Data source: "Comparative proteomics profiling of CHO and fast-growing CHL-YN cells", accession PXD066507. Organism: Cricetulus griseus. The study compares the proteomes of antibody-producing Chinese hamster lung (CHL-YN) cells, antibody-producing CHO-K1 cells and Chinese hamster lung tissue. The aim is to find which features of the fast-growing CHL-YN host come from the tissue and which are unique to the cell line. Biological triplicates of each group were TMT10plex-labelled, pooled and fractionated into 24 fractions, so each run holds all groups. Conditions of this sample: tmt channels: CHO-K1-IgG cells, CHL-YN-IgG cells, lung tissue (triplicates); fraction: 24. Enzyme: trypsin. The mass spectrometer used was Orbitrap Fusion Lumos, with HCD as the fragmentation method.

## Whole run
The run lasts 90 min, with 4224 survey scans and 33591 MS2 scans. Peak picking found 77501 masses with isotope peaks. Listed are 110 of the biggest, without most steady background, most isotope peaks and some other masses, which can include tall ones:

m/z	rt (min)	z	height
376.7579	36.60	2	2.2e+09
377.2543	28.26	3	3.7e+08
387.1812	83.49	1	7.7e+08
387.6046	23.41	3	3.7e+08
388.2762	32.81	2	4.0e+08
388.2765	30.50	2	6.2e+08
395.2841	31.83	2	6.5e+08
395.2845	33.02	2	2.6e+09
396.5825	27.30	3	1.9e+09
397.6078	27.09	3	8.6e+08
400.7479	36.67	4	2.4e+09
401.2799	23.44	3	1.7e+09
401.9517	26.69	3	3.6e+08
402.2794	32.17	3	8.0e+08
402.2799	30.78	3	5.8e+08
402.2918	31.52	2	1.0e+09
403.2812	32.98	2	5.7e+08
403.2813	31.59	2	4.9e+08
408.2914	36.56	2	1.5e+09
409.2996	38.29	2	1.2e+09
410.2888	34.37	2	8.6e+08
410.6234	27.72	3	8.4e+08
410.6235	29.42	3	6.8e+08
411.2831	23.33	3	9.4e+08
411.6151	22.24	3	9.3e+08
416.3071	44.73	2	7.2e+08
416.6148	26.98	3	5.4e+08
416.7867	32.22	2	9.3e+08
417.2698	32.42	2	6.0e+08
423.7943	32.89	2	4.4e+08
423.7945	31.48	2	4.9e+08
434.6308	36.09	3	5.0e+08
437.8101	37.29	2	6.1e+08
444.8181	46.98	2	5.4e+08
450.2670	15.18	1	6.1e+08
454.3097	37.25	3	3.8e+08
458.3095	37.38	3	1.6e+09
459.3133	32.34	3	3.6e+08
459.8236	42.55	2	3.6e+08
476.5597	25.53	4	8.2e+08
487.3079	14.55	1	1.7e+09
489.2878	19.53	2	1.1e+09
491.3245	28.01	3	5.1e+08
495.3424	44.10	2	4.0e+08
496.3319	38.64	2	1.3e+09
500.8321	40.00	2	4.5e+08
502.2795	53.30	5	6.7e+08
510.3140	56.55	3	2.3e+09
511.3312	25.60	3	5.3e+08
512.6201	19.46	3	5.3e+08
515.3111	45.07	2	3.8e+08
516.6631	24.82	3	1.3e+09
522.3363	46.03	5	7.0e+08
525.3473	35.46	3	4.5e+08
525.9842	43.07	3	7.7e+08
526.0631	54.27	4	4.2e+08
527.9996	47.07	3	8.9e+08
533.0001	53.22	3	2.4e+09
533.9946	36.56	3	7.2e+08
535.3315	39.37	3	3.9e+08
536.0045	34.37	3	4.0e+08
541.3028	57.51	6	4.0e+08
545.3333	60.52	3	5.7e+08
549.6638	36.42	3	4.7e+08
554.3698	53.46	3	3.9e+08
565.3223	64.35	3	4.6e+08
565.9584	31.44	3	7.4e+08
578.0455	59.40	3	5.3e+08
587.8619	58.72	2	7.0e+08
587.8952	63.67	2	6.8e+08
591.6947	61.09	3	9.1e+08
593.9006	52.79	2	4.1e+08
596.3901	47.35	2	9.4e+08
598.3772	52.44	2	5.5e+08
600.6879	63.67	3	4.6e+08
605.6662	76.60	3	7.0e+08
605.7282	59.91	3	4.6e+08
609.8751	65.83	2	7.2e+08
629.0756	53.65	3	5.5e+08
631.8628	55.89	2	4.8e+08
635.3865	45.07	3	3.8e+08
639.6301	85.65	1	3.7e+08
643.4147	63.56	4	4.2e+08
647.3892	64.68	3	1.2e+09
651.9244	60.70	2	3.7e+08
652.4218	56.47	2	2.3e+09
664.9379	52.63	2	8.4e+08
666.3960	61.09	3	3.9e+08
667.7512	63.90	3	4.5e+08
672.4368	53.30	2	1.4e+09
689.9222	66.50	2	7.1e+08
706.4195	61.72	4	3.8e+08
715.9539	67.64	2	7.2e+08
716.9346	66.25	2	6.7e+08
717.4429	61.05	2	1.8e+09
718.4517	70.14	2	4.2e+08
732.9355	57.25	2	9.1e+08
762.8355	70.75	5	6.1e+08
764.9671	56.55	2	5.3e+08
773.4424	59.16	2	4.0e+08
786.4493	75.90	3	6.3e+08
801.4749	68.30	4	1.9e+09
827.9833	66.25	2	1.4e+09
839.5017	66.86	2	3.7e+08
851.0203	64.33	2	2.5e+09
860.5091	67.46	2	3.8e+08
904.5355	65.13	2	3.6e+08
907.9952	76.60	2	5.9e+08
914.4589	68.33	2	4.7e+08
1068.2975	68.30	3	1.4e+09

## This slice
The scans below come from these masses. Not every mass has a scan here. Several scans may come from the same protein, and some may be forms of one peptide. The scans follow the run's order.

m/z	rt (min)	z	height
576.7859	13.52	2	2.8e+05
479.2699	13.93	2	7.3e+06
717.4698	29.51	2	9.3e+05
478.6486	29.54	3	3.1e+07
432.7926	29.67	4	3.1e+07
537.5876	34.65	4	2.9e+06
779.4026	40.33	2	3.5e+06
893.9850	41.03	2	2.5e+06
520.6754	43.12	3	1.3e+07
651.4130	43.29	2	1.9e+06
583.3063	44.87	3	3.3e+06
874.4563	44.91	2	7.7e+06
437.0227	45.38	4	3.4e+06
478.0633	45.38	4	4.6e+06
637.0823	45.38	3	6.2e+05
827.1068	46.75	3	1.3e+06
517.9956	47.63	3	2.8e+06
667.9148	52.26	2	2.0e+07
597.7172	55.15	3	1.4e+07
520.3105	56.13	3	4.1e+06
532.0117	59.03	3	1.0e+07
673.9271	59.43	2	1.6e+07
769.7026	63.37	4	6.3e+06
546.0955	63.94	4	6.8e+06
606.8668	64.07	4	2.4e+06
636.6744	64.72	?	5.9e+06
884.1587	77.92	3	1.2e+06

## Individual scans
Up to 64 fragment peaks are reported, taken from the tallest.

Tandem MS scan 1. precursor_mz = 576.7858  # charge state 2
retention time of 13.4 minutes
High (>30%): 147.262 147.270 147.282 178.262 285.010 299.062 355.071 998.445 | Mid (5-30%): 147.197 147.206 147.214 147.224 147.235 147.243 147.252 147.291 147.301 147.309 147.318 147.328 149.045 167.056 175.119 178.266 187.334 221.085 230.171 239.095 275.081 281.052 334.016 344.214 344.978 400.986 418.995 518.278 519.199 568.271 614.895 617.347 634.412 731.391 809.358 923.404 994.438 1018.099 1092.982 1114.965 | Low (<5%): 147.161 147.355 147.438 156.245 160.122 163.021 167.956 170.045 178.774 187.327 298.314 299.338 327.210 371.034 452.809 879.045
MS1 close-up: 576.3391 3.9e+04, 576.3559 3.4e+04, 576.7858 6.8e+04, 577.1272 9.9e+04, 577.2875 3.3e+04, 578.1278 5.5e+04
Possible peptides:
1. (tmt)-NSSVNC(cam)SR: 0.90
Source protein: ETS-related transcription factor Elf-2 isoform X8 (Elf2, A0A061IIS5)
Ion assignments:
- y1, 175.119
- y7, 809.358
- b1, 344.214
- b3, 518.278
- b4, 617.347
- b5, 731.391
- y4-17, 519.199
- p-17^2+, 568.271
- cleaved tag, 230.171

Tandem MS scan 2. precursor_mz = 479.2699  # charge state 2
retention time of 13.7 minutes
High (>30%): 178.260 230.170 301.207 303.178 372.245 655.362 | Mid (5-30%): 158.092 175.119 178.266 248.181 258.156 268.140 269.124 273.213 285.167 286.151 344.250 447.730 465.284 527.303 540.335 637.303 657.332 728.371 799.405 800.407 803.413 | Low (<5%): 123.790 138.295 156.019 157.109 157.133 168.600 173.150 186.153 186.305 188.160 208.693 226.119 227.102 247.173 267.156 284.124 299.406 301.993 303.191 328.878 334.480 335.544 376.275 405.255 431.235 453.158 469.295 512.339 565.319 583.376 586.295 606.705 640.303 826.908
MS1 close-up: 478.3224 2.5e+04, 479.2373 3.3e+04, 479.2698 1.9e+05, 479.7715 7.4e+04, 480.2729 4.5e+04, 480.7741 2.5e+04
Possible peptides:
1. (tmt)-AAPADQR: 0.99
Source protein: Poly [ADP-ribose] polymerase (Parp3, G3H896)
Ion assignments:
- y1, 175.119
- y2, 303.178
- y5, 586.295
- y6, 657.332
- b1, 301.207
- b2, 372.245
- b3, 469.295
- b4, 540.335
- b5, 655.362
- y1-18, 157.109
- y1-17, 158.092
- y2-18, 285.167
- y2-17, 286.151
- y6-17, 640.303
- a1, 273.213
- a2, 344.250
- a4, 512.339
- internal-PAD, 284.124
- cleaved tag, 230.170

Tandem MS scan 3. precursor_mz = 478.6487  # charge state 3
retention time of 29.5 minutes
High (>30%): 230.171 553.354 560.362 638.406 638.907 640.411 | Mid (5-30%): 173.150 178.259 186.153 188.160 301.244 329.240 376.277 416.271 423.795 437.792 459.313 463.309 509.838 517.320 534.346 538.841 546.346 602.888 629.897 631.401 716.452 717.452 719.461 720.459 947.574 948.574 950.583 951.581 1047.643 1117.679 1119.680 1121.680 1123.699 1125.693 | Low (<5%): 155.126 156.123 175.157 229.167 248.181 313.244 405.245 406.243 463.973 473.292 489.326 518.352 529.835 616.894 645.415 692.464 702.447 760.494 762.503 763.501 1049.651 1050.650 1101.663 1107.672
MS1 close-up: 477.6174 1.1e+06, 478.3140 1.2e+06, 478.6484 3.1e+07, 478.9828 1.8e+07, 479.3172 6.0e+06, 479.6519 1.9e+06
Possible peptides:
1. (tmt)-VSTK(tmt)PSK(tmt): 0.99
Source protein: Trifunctional enzyme subunit alpha, mitochondrial (Hadha, G3GXQ3)
Ion assignments:
- y1, 376.277
- y2, 463.309
- y3, 560.362
- y4^2+, 459.313
- y5^2+, 509.838
- y6^2+, 553.354
- b1, 329.240
- b2, 416.271
- b3, 517.320
- b4^2+, 437.792
- b6^2+, 529.835
- a1, 301.244
- a3, 489.326
- internal-STK(tmt), 546.346
- cleaved tag, 230.171

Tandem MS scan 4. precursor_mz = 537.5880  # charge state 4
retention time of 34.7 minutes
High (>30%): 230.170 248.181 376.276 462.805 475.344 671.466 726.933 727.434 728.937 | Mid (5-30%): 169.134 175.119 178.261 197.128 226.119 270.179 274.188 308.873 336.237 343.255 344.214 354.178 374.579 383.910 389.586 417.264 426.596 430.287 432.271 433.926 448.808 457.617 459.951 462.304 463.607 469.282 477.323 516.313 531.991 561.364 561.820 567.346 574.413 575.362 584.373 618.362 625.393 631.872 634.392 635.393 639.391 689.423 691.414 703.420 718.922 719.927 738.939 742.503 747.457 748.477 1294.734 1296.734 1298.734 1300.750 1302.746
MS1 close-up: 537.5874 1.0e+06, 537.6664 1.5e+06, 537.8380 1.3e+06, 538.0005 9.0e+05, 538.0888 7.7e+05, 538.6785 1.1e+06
Possible peptides:
1. (tmt)-LSHK(tmt)PQQQAPVVK(tmt): 0.99
Source protein: PHD finger protein 3 (H671_1g2434, A0A061IJH9)
Ion assignments:
- y1, 376.276
- y2, 475.344
- y3, 574.413
- y4, 671.466
- y4^2+, 336.237
- y5, 742.503
- b1, 343.255
- b2, 430.287
- b3, 567.346
- b4^2+, 462.805
- b4^3+, 308.873
- b6^2+, 575.362
- b6^3+, 383.910
- b7^2+, 639.391
- b7^3+, 426.596
- b8^2+, 703.420
- b8^3+, 469.282
- b9^2+, 738.939
- internal-PV-28, 169.134
- internal-PV, 197.128
- internal-PQ, 226.119
- internal-PQQ, 354.178
- cleaved tag, 230.170

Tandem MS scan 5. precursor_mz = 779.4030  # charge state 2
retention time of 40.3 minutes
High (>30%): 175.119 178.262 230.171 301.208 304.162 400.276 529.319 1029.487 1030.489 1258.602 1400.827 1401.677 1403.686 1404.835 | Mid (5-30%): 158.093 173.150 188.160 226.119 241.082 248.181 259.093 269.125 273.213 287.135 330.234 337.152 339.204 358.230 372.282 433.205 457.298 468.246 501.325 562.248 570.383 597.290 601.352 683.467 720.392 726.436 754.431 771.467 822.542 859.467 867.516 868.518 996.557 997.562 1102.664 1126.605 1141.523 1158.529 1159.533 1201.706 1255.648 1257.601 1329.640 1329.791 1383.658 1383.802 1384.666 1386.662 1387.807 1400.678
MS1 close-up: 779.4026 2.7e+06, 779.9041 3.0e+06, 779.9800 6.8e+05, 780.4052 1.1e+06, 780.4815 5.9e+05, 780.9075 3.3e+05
Possible peptides:
1. (tmt)-AVEPQLEEEER: 0.99
Source protein: Phospholipid transfer protein (Pltp, G3H8V4)
Ion assignments:
- y1, 175.119
- y2, 304.162
- y3, 433.205
- y4, 562.248
- y8, 1029.487
- y9, 1158.529
- y10, 1257.601
- b1, 301.208
- b2, 400.276
- b3, 529.319
- b5, 754.431
- b6, 867.516
- b7, 996.557
- y1-17, 158.093
- y2-17, 287.135
- a1, 273.213
- a2, 372.282
- a3, 501.325
- a5, 726.436
- internal-PQL, 339.204
- internal-EPQL, 468.246
- internal-PQLEE, 597.290
- cleaved tag, 230.171

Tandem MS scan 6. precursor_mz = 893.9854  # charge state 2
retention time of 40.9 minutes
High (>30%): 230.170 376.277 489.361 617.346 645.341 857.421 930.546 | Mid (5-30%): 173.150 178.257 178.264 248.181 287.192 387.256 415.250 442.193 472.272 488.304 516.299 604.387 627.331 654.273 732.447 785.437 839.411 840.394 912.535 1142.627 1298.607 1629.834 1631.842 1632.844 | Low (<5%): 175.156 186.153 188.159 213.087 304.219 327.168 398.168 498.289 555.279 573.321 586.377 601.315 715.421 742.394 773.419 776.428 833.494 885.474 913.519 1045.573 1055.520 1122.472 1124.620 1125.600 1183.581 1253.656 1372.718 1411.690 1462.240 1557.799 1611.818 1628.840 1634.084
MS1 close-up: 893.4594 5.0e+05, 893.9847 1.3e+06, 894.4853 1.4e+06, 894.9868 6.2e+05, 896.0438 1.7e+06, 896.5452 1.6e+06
Possible peptides:
1. (tmt)-GQTEPDPTQDIK(tmt): 0.99
Source protein: Poly [ADP-ribose] polymerase (Parp3, G3H896)
Ion assignments:
- y1, 376.277
- y2, 489.361
- y3, 604.387
- y4, 732.447
- y5, 833.494
- y6, 930.546
- y7, 1045.573
- y8, 1142.627
- y10, 1372.718
- b1, 287.192
- b2, 415.250
- b3, 516.299
- b4, 645.341
- b5, 742.394
- b6, 857.421
- b8, 1055.520
- b9, 1183.581
- b10, 1298.607
- b11, 1411.690
- y3-18, 586.377
- y4-17, 715.421
- y6-18, 912.535
- y6-17, 913.519
- y8-18, 1124.620
- y8-17, 1125.600
- y9-18, 1253.656
- b3-18, 498.289
- b4-18, 627.331
- b6-18, 839.411
- b6-17, 840.394
- a2, 387.256
- a3, 488.304
- a4, 617.346
- p-17^2+, 885.474
- internal-PD, 213.087
- internal-PTQ, 327.168
- internal-DPTQ, 442.193
- internal-PTQDI, 555.279
- internal-PDPTQD, 654.273
- cleaved tag, 230.170

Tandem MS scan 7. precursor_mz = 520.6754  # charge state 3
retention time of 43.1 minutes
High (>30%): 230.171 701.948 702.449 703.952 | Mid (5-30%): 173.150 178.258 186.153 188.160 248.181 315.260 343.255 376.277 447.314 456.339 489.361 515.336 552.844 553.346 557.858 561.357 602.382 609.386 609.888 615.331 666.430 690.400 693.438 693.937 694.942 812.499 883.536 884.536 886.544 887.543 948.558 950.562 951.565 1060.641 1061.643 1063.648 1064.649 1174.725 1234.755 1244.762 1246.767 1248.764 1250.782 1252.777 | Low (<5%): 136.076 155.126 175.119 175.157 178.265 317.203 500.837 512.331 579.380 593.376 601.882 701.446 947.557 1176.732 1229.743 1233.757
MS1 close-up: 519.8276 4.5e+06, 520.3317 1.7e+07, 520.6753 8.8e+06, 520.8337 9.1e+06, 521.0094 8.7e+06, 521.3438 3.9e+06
Possible peptides:
1. (tmt)-LLGK(tmt)ENAK(tmt): 0.90
Source protein: Mitochondrial import receptor subunit TOM70 (A0A8C2L7S6)
Ion assignments:
- y1, 376.277
- y2, 447.314
- y3, 561.357
- y4, 690.400
- y6^2+, 552.844
- y7^2+, 609.386
- b1, 343.255
- b2, 456.339
- a1, 315.260
- cleaved tag, 230.171

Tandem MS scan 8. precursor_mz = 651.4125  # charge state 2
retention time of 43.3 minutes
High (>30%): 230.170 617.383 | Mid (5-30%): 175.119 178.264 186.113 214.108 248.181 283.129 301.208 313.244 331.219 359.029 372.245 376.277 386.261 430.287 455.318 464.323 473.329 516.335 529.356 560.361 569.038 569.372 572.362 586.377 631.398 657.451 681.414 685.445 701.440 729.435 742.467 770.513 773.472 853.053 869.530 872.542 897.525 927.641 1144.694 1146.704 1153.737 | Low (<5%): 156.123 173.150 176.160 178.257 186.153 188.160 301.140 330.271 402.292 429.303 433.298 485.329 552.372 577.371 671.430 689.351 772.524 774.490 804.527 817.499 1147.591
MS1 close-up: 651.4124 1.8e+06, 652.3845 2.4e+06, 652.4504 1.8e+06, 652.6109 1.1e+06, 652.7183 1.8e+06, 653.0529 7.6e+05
Possible peptides:
1. (tmt)-TVVGVPSGK(tmt): 0.99
Source protein: Zinc finger C2HC domain-containing protein 1A (Zc2hc1a, A0A9J7GTP3)
Ion assignments:
- y1, 376.277
- y2, 433.298
- y4, 617.383
- y6, 773.472
- y7, 872.542
- b1, 331.219
- b2, 430.287
- b3, 529.356
- b4, 586.377
- b5, 685.445
- b7, 869.530
- a2, 402.292
- a5, 657.451
- cleaved tag, 230.170

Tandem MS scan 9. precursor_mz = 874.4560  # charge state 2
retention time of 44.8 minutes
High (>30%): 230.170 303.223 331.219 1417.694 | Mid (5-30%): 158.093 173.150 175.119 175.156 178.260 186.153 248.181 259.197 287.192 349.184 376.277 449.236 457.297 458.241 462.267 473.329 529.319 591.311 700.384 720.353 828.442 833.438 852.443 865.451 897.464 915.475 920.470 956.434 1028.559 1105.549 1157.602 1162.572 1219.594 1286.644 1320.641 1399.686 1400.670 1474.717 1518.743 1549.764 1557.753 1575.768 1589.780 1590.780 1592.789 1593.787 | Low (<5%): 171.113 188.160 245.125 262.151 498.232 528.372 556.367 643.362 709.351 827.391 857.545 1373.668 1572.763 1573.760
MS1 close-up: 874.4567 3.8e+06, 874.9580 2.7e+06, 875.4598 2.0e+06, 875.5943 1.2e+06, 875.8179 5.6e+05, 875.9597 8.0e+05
Possible peptides:
1. (tmt)-TPTGGGQSLEELSSR: 0.99
Source protein: Poly [ADP-ribose] polymerase (Parp3, G3H896)
Ion assignments:
- y1, 175.119
- y2, 262.151
- y3, 349.184
- y4, 462.267
- y5, 591.311
- y6, 720.353
- y7, 833.438
- y8, 920.470
- y10, 1105.549
- y11, 1162.572
- y12, 1219.594
- y13, 1320.641
- y14, 1417.694
- y14^2+, 709.351
- b1, 331.219
- b3, 529.319
- b5, 643.362
- b6, 700.384
- b7, 828.442
- b8, 915.475
- b9, 1028.559
- b10, 1157.602
- b11, 1286.644
- y1-17, 158.093
- y2-17, 245.125
- y14-18, 1399.686
- y14-17, 1400.670
- b8-18, 897.464
- a1, 303.223
- p-18^2+, 865.451
- internal-PTGGGQ, 498.232
- cleaved tag, 230.170

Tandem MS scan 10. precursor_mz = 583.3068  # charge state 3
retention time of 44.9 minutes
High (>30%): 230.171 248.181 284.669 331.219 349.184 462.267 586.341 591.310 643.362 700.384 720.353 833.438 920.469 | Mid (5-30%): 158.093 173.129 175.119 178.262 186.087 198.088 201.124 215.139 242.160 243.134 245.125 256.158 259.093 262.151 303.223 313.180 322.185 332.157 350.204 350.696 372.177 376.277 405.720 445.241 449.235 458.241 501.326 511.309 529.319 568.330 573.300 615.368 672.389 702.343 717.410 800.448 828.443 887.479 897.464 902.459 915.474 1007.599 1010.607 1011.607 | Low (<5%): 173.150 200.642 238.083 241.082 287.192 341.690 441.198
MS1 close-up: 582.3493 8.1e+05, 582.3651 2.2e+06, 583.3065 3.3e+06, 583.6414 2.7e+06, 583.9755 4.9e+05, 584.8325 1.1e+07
Same neutral mass as scan 9, in a different charge state and at about the same time. Recurring here: scan 9's y1, y2, y3, y4, y5, y6, y7 and y8.
Possible peptides:
1. (tmt)-TPTGGGQSLEELSSR: 0.99
Source protein: Poly [ADP-ribose] polymerase (Parp3, G3H896)
Ion assignments:
- y1, 175.119
- y2, 262.151
- y3, 349.184
- y4, 462.267
- y5, 591.310
- y6, 720.353
- y7, 833.438
- y8, 920.469
- b1, 331.219
- b3, 529.319
- b4, 586.341
- b5, 643.362
- b6, 700.384
- b7, 828.443
- b8, 915.474
- y1-17, 158.093
- y2-17, 245.125
- y3-17, 332.157
- y4-17, 445.241
- y5-18, 573.300
- y6-18, 702.343
- y8-18, 902.459
- b3-18, 511.309
- b4-18, 568.330
- b8-18, 897.464
- a1, 303.223
- a3, 501.326
- a5, 615.368
- a6, 672.389
- a7, 800.448
- a8, 887.479
- internal-SL-28, 173.129
- internal-GQ, 186.087
- internal-SL, 201.124
- internal-LE-28, 215.139
- internal-EE-18, 241.082
- internal-LE, 243.134
- internal-EE, 259.093
- internal-LEE, 372.177
- cleaved tag, 230.171

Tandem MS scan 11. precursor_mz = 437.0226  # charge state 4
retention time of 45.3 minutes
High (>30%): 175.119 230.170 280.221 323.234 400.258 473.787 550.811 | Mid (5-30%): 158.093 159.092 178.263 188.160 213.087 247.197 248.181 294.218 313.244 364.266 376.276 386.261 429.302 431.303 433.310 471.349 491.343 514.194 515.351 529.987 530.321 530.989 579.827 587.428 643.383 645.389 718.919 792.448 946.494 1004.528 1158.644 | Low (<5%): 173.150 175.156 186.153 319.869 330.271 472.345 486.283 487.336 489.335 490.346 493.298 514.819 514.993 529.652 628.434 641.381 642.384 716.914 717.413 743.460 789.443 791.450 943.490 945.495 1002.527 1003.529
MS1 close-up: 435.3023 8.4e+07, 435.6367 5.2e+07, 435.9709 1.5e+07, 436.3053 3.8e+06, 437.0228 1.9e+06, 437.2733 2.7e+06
Possible peptides:
1. (tmt)-K(tmt)PDWDLK(tmt)R: 0.99
Source protein: Coiled-coil domain containing 12 (Ccdc12, G3HKS3)
Ion assignments:
- y1, 175.119
- y3^2+, 323.234
- y5^2+, 473.787
- y7, 1158.644
- y7^2+, 579.827
- b1, 587.428
- b1^2+, 294.218
- b3^2+, 400.258
- b4^2+, 493.298
- b5^2+, 550.811
- y1-17, 158.093
- y2-17, 515.351
- y3-17, 628.434
- y4-17, 743.460
- internal-PD, 213.087
- internal-LK(tmt), 471.349
- internal-PDWD, 514.194
- immonium W, 159.092
- cleaved tag, 230.170

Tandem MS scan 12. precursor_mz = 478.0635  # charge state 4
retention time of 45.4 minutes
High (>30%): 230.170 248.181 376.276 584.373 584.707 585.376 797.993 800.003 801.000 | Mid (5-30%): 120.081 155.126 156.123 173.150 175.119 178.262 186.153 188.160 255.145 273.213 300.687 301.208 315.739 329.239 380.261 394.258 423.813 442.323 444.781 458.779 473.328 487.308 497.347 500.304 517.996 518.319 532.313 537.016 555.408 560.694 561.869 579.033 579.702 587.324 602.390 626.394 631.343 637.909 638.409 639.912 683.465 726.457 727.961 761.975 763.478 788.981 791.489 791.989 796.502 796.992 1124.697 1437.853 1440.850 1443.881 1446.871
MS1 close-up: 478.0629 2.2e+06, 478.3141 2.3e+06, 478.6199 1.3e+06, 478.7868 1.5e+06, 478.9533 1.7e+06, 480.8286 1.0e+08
Possible peptides:
1. (tmt)-AK(tmt)EEFLK(tmt)K(tmt): 0.90
Source protein: cAMP-dependent protein kinase catalytic subunit alpha (PRKACA, P25321)
Ion assignments:
- y1, 376.276
- y3^2+, 423.813
- y4^2+, 497.347
- y5^2+, 561.869
- y6^2+, 626.394
- y7^3+, 537.016
- b1, 301.208
- b3^2+, 394.258
- b4^2+, 458.779
- b5^2+, 532.313
- y7-17^2+, 796.502
- a1, 273.213
- immonium F, 120.081
- cleaved tag, 230.170

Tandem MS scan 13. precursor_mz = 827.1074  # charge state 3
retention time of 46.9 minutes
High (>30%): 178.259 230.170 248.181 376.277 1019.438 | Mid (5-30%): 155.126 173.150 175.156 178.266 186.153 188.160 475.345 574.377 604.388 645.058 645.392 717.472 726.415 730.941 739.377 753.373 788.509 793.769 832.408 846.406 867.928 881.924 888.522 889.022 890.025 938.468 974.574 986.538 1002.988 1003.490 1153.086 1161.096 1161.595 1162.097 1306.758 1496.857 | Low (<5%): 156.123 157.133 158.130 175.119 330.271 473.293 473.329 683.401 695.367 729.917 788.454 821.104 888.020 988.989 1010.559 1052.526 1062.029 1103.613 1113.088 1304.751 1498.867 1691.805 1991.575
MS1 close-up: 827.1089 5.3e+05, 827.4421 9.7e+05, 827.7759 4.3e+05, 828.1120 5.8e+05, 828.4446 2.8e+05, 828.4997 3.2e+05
Possible peptides:
1. (tmt)-SDEDK(succ)DK(tmt)EGEALEVK(tmt): 0.85
2. another sequence or form: 0.15
Source protein: Mitochondrial import receptor subunit TOM70 (A0A8C2L7S6)
Ion assignments:
- y1, 376.277
- y2, 475.345
- y3, 604.388
- y4, 717.472
- y5, 788.509
- y7, 974.574
- y8, 1103.613
- y9^2+, 730.941
- y10^2+, 788.454
- b6, 1019.438
- b8^2+, 753.373
- b10, 1691.805
- b10^2+, 846.406
- b11^2+, 881.924
- b12^2+, 938.468
- b13^2+, 1002.988
- b14^2+, 1052.526
- p-18^3+, 821.104
- cleaved tag, 230.170
- b13^2+ 13C, 1003.490

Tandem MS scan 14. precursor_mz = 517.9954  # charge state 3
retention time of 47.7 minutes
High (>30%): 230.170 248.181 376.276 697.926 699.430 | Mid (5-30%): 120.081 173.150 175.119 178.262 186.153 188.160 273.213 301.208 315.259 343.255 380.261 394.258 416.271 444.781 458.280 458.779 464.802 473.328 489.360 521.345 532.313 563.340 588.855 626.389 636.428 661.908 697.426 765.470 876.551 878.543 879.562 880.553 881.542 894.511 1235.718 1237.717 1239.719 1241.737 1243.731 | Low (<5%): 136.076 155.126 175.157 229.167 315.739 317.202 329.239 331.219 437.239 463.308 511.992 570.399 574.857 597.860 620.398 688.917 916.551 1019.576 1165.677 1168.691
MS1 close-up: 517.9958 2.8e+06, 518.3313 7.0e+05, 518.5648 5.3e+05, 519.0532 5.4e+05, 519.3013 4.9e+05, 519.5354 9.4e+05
Against scan 12, this peptide measures about 357.26 Da lighter. Shared peaks include scan 12's b1, b3^2+, b4^2+, b5^2+ and y1.
Possible peptides:
1. (tmt)-AK(tmt)EEFLK(tmt): 0.99
Source protein: cAMP-dependent protein kinase catalytic subunit alpha (PRKACA, P25321)
Ion assignments:
- y1, 376.276
- y2, 489.360
- y3, 636.428
- y4, 765.470
- y5, 894.511
- y6^2+, 626.389
- b1, 301.208
- b3^2+, 394.258
- b4, 916.551
- b4^2+, 458.779
- b5^2+, 532.313
- b6^2+, 588.855
- a1, 273.213
- p-18^3+, 511.992
- immonium F, 120.081
- cleaved tag, 230.170

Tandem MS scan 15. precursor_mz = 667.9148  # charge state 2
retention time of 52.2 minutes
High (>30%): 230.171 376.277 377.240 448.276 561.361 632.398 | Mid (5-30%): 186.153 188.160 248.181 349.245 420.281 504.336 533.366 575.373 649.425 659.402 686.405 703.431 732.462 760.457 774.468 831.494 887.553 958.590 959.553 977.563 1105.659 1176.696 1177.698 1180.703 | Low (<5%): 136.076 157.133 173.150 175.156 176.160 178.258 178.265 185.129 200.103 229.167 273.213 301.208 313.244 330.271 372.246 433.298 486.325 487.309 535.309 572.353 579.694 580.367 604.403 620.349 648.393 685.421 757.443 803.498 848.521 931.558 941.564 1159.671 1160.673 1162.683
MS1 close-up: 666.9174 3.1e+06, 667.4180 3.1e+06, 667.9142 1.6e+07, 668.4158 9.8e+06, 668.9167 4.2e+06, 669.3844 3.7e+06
Possible peptides:
1. (tmt)-FALAQAQK(tmt): 0.99
Source protein: Mitochondrial import receptor subunit TOM70 (A0A8C2L7S6)
Ion assignments:
- y1, 376.277
- y2, 504.336
- y3, 575.373
- y4, 703.431
- y5, 774.468
- y6, 887.553
- y7, 958.590
- b1, 377.240
- b2, 448.276
- b3, 561.361
- b4, 632.398
- b5, 760.457
- b6, 831.494
- b7, 959.553
- y2-18, 486.325
- y2-17, 487.309
- y4-18, 685.421
- y4-17, 686.405
- y5-17, 757.443
- y7-17, 941.564
- a1, 349.245
- a2, 420.281
- a3, 533.366
- a4, 604.403
- a5, 732.462
- a6, 803.498
- a7, 931.558
- p-17^2+, 659.402
- internal-AL-28, 157.133
- internal-AL, 185.129
- internal-AQ, 200.103
- cleaved tag, 230.171

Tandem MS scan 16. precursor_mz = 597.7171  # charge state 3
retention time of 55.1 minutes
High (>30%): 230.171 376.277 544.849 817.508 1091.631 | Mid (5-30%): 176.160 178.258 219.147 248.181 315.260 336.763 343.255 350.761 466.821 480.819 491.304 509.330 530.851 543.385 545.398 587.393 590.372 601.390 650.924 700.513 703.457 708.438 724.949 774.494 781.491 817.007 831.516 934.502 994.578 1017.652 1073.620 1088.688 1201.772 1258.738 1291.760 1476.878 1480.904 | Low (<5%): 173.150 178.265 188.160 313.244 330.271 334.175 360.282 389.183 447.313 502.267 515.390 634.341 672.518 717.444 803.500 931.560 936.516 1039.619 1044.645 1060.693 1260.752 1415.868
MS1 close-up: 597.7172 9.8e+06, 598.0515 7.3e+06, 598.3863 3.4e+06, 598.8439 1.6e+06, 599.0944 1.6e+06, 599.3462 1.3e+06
Possible peptides:
1. (tmt)-LK(tmt)PYGALVDK(tmt): 0.99
Source protein: Collagen alpha-1(VI) chain (Col6a1, A0A9J7F868)
Ion assignments:
- y1, 376.277
- y2, 491.304
- y3, 590.372
- y4, 703.457
- y5, 774.494
- y6, 831.516
- y7, 994.578
- y8, 1091.631
- y9^2+, 724.949
- b1, 343.255
- b2, 700.513
- b2^2+, 350.761
- b4^2+, 480.819
- b5, 1017.652
- b5^2+, 509.330
- b6, 1088.688
- b6^2+, 544.849
- b7, 1201.772
- b7^2+, 601.390
- b8^2+, 650.924
- b9, 1415.868
- b9^2+, 708.438
- y8-18, 1073.620
- a1, 315.260
- a2, 672.518
- a6, 1060.693
- internal-PYGA, 389.183
- internal-PYGAL, 502.267
- cleaved tag, 230.171

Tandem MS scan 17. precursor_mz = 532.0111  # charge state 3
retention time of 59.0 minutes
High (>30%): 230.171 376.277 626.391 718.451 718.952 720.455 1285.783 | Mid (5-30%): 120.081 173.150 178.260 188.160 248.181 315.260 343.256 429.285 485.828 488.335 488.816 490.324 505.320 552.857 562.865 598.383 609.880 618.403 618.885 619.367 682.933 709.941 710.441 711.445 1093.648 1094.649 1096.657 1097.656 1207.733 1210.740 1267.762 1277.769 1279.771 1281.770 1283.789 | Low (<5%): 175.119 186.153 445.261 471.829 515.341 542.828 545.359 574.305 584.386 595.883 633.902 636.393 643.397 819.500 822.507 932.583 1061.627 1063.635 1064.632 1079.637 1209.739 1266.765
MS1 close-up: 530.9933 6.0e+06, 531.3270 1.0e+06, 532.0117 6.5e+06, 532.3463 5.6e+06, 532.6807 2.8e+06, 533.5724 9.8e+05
Possible peptides:
1. (tmt)-IFEK(tmt)LEK(tmt): 0.99
Source protein: Trifunctional enzyme subunit alpha, mitochondrial (Hadha, G3GXQ3)
Ion assignments:
- y1, 376.277
- y2, 505.320
- y3, 618.403
- y4^2+, 488.335
- y5^2+, 552.857
- y6^2+, 626.391
- b1, 343.256
- b2, 490.324
- b3, 619.367
- b4^2+, 488.816
- b5^2+, 545.359
- b6^2+, 609.880
- a1, 315.260
- immonium F, 120.081
- cleaved tag, 230.171

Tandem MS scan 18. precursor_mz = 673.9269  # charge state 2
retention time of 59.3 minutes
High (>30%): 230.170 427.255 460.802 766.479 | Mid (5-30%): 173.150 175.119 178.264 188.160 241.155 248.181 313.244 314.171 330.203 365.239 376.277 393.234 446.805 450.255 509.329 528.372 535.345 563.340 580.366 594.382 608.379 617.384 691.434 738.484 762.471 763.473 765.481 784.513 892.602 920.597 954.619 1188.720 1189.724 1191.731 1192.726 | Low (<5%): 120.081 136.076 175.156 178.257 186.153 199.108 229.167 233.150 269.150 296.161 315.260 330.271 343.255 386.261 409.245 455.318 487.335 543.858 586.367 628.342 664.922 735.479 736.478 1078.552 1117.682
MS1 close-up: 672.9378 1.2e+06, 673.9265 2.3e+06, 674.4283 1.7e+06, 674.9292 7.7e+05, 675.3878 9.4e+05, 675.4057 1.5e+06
Possible peptides:
1. (tmt)-YGLK(tmt)PPTL: 0.99
Source protein: Mitochondrial import receptor subunit TOM70 (A0A8C2L7S6)
Ion assignments:
- y2, 233.150
- y3, 330.203
- y4, 427.255
- y5, 784.513
- y7, 954.619
- b1, 393.234
- b2, 450.255
- b3, 563.340
- b4, 920.597
- b4^2+, 460.802
- b5^2+, 509.329
- b7^2+, 608.379
- y4-18, 409.245
- a1, 365.239
- a3, 535.345
- a4, 892.602
- p-18^2+, 664.922
- internal-PPT, 296.161
- internal-GLK(tmt), 528.372
- immonium Y, 136.076
- cleaved tag, 230.170

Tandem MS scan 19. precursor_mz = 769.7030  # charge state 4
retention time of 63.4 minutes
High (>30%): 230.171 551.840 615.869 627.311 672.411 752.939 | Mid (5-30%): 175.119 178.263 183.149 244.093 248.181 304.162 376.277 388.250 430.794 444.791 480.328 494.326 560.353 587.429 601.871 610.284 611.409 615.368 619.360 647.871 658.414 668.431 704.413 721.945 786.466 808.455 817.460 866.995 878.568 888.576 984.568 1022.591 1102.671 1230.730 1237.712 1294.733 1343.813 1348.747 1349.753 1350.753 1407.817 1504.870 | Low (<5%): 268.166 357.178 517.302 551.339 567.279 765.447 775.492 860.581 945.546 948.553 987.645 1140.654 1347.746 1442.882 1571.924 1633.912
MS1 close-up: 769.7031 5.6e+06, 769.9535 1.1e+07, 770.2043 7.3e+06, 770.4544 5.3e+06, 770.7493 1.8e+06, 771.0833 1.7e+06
Possible peptides:
1. (tmt)-K(tmt)MGLVDQLVEPLGPGVK(tmt)PPEER: 0.99
Source protein: Trifunctional enzyme subunit alpha, mitochondrial (Hadha, G3GXQ3)
Ion assignments:
- y1, 175.119
- y2, 304.162
- y5, 627.311
- y6, 984.568
- y8, 1140.654
- y9, 1237.712
- y9^2+, 619.360
- y10, 1294.733
- y10^2+, 647.871
- y11, 1407.817
- y11^2+, 704.413
- y12, 1504.870
- y12^2+, 752.939
- y13, 1633.912
- y13^2+, 817.460
- y14^2+, 866.995
- b1, 587.429
- b3, 775.492
- b3^2+, 388.250
- b4, 888.576
- b4^2+, 444.791
- b5, 987.645
- b5^2+, 494.326
- b6, 1102.671
- b6^2+, 551.840
- b7, 1230.730
- b7^2+, 615.869
- b8, 1343.813
- b8^2+, 672.411
- b9, 1442.882
- b9^2+, 721.945
- b10, 1571.924
- b10^2+, 786.466
- y5-17, 610.284
- y13-18^2+, 808.455
- a4, 860.581
- p-17^4+, 765.447
- internal-DQ, 244.093
- internal-PLG, 268.166
- internal-DQL, 357.178
- internal-PGVK(tmt), 611.409
- cleaved tag, 230.171

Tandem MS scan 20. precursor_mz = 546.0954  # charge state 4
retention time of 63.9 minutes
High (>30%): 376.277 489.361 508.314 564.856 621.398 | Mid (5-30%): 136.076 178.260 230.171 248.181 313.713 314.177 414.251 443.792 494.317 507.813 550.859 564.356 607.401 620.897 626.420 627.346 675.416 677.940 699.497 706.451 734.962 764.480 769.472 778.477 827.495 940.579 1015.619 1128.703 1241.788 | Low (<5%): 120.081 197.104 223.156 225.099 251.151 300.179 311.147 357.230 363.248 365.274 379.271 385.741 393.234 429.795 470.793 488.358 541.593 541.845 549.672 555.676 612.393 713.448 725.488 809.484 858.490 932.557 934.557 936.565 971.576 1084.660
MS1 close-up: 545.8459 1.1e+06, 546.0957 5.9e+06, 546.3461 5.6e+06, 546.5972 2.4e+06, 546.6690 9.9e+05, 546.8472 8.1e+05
Possible peptides:
1. (tmt)-K(tmt)GLEELLIGGSHLK(tmt): 0.99
Source protein: Collagen alpha-1(VI) chain (Col6a1, A0A9J7F868)
Ion assignments:
- y1, 376.277
- y2, 489.361
- y3, 626.420
- y3^2+, 313.713
- y4, 713.448
- y4^2+, 357.230
- y5^2+, 385.741
- y6, 827.495
- y6^2+, 414.251
- y7, 940.579
- y7^2+, 470.793
- b3^2+, 379.271
- b4^2+, 443.792
- b5, 1015.619
- b5^2+, 508.314
- b6, 1128.703
- b6^2+, 564.856
- b7, 1241.788
- b7^2+, 621.398
- b8^2+, 677.940
- b9^2+, 706.451
- b10^2+, 734.962
- b11^2+, 778.477
- y6-18, 809.484
- b7-18^2+, 612.393
- p-18^4+, 541.593
- internal-SH-28, 197.104
- internal-HL-28, 223.156
- internal-SH, 225.099
- internal-HL, 251.151
- cleaved tag, 230.171
- p-18^4+ 13C, 541.845

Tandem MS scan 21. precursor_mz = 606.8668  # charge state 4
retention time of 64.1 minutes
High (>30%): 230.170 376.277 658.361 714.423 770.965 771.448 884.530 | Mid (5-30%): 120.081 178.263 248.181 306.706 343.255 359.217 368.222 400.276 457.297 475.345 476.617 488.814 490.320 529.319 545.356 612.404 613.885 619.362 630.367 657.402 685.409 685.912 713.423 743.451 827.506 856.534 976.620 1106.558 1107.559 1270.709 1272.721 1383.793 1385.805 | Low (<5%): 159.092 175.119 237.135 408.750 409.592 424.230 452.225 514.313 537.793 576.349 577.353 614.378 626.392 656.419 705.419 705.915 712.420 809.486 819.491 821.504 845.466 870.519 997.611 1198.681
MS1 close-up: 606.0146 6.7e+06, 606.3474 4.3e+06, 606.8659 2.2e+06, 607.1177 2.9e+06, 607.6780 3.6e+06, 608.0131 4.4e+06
Possible peptides:
1. (tmt)-GLEELLIGGSHLK(tmt)ENK(tmt): 0.99
Source protein: Collagen alpha-1(VI) chain (Col6a1, A0A9J7F868)
Ion assignments:
- y1, 376.277
- y2, 490.320
- y3, 619.362
- y4, 976.620
- y4^2+, 488.814
- y5^2+, 545.356
- y6^2+, 613.885
- y6^3+, 409.592
- y7^2+, 657.402
- y8^2+, 685.912
- y9^2+, 714.423
- y9^3+, 476.617
- y10^2+, 770.965
- y10^3+, 514.313
- y11^2+, 827.506
- y15^3+, 713.423
- b2, 400.276
- b3, 529.319
- b4, 658.361
- b5, 771.448
- b6, 884.530
- b7, 997.611
- b10, 1198.681
- y9-18^2+, 705.419
- y9-17^2+, 705.915
- a4, 630.367
- a5, 743.451
- a6, 856.534
- cleaved tag, 230.170

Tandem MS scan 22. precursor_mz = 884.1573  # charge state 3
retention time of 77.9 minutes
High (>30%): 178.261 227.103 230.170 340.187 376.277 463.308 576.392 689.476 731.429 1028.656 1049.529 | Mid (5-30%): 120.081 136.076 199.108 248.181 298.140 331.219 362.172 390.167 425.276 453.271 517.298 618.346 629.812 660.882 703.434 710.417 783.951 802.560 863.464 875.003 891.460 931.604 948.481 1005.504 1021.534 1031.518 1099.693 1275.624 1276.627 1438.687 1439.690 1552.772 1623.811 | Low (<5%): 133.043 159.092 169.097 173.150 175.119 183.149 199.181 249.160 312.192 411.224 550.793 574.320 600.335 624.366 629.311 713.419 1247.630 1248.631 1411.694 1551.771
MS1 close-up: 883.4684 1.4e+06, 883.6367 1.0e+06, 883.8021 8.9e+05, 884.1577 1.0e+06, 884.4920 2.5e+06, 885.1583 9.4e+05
Possible peptides:
1. (tmt)-TWTLC(cam)GTPEYLAPEIILSK(tmt): 0.99
Source protein: cAMP-dependent protein kinase catalytic subunit alpha (PRKACA, P25321) (or a close relative)
Ion assignments:
- y1, 376.277
- y2, 463.308
- y3, 576.392
- y4, 689.476
- y5, 802.560
- y6, 931.604
- y7, 1028.656
- y8, 1099.693
- b1, 331.219
- b2, 517.298
- b3, 618.346
- b4, 731.429
- b5, 891.460
- b6, 948.481
- b7, 1049.529
- b9, 1275.624
- b10, 1438.687
- b11, 1551.771
- b3-18, 600.335
- b4-18, 713.419
- b7-18, 1031.518
- a4, 703.434
- a5, 863.464
- a7, 1021.534
- a9, 1247.630
- internal-AP, 169.097
- internal-TP, 199.108
- internal-PE, 227.103
- internal-APE, 298.140
- internal-PEI, 340.187
- internal-PEY, 390.167
- internal-LAPE, 411.224
- internal-PEII, 453.271
- immonium C(cam), 133.043
- immonium Y, 136.076
- immonium W, 159.092
- cleaved tag, 230.170
- a9 13C, 1248.631
- b9 13C, 1276.627
- b10 13C, 1439.690
- b11 13C, 1552.772

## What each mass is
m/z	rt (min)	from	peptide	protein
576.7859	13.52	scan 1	(tmt)-NSSVNC(cam)SR	Elf2
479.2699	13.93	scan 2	(tmt)-AAPADQR	Parp3
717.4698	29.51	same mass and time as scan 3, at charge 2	(tmt)-VSTK(tmt)PSK(tmt)	Hadha
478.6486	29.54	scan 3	(tmt)-VSTK(tmt)PSK(tmt)	Hadha
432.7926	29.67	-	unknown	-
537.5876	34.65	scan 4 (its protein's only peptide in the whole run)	(tmt)-LSHK(tmt)PQQQAPVVK(tmt)	PHD finger protein 3 (A0A061IJH9) (rests on one peptide)
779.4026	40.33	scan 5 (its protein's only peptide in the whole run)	(tmt)-AVEPQLEEEER	Pltp (rests on one peptide)
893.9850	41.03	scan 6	(tmt)-GQTEPDPTQDIK(tmt)	Parp3
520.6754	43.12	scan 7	(tmt)-LLGK(tmt)ENAK(tmt)	Mitochondrial import receptor subunit TOM70 (A0A8C2L7S6)
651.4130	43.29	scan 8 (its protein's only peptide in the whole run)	(tmt)-TVVGVPSGK(tmt)	Zc2hc1a (rests on one peptide)
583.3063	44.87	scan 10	(tmt)-TPTGGGQSLEELSSR	Parp3
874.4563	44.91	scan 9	(tmt)-TPTGGGQSLEELSSR	Parp3
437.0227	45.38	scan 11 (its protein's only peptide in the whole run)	(tmt)-K(tmt)PDWDLK(tmt)R	Ccdc12 (rests on one peptide)
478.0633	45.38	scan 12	(tmt)-AK(tmt)EEFLK(tmt)K(tmt)	PRKACA
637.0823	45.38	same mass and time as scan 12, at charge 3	(tmt)-AK(tmt)EEFLK(tmt)K(tmt)	PRKACA
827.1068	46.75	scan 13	(tmt)-SDEDK(succ)DK(tmt)EGEALEVK(tmt)	Mitochondrial import receptor subunit TOM70 (A0A8C2L7S6)
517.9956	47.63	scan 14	(tmt)-AK(tmt)EEFLK(tmt)	PRKACA
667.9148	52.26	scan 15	(tmt)-FALAQAQK(tmt)	Mitochondrial import receptor subunit TOM70 (A0A8C2L7S6)
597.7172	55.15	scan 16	(tmt)-LK(tmt)PYGALVDK(tmt)	Col6a1
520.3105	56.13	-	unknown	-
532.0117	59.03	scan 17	(tmt)-IFEK(tmt)LEK(tmt)	Hadha
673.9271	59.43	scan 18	(tmt)-YGLK(tmt)PPTL	Mitochondrial import receptor subunit TOM70 (A0A8C2L7S6)
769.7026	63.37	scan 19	(tmt)-K(tmt)MGLVDQLVEPLGPGVK(tmt)PPEER	Hadha
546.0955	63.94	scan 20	(tmt)-K(tmt)GLEELLIGGSHLK(tmt)	Col6a1
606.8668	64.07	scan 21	(tmt)-GLEELLIGGSHLK(tmt)ENK(tmt)	Col6a1
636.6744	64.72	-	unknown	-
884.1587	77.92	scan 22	(tmt)-TWTLC(cam)GTPEYLAPEIILSK(tmt)	PRKACA (or a close relative)

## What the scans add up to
- Scans 2, 6, 9 and 10: 3 peptides of Poly [ADP-ribose] polymerase (Parp3, G3H896). These scans cover residues 36-42, 236-250 and 467-478 of its 527 residues.
- Scans 3, 17 and 19: 3 peptides of Trifunctional enzyme subunit alpha, mitochondrial (Hadha, G3GXQ3). These scans cover residues 126-132, 214-235 and 256-262 of its 763 residues.
- Scans 7, 13, 15 and 18: 4 peptides of Mitochondrial import receptor subunit TOM70 (A0A8C2L7S6). These scans cover residues 239-246, 284-298, 439-446 and 617-624 of its 624 residues.
- Scans 12, 14 and 22: 3 peptides of cAMP-dependent protein kinase catalytic subunit alpha (PRKACA, P25321). These scans cover residues 23-30 and 196-214 of its 351 residues. 1 of the peptides could also come from a close relative.
- Scans 16, 20 and 21: 3 peptides of Collagen alpha-1(VI) chain (Col6a1, A0A9J7F868). These scans cover residues 60-69 and 143-159 of its 1035 residues.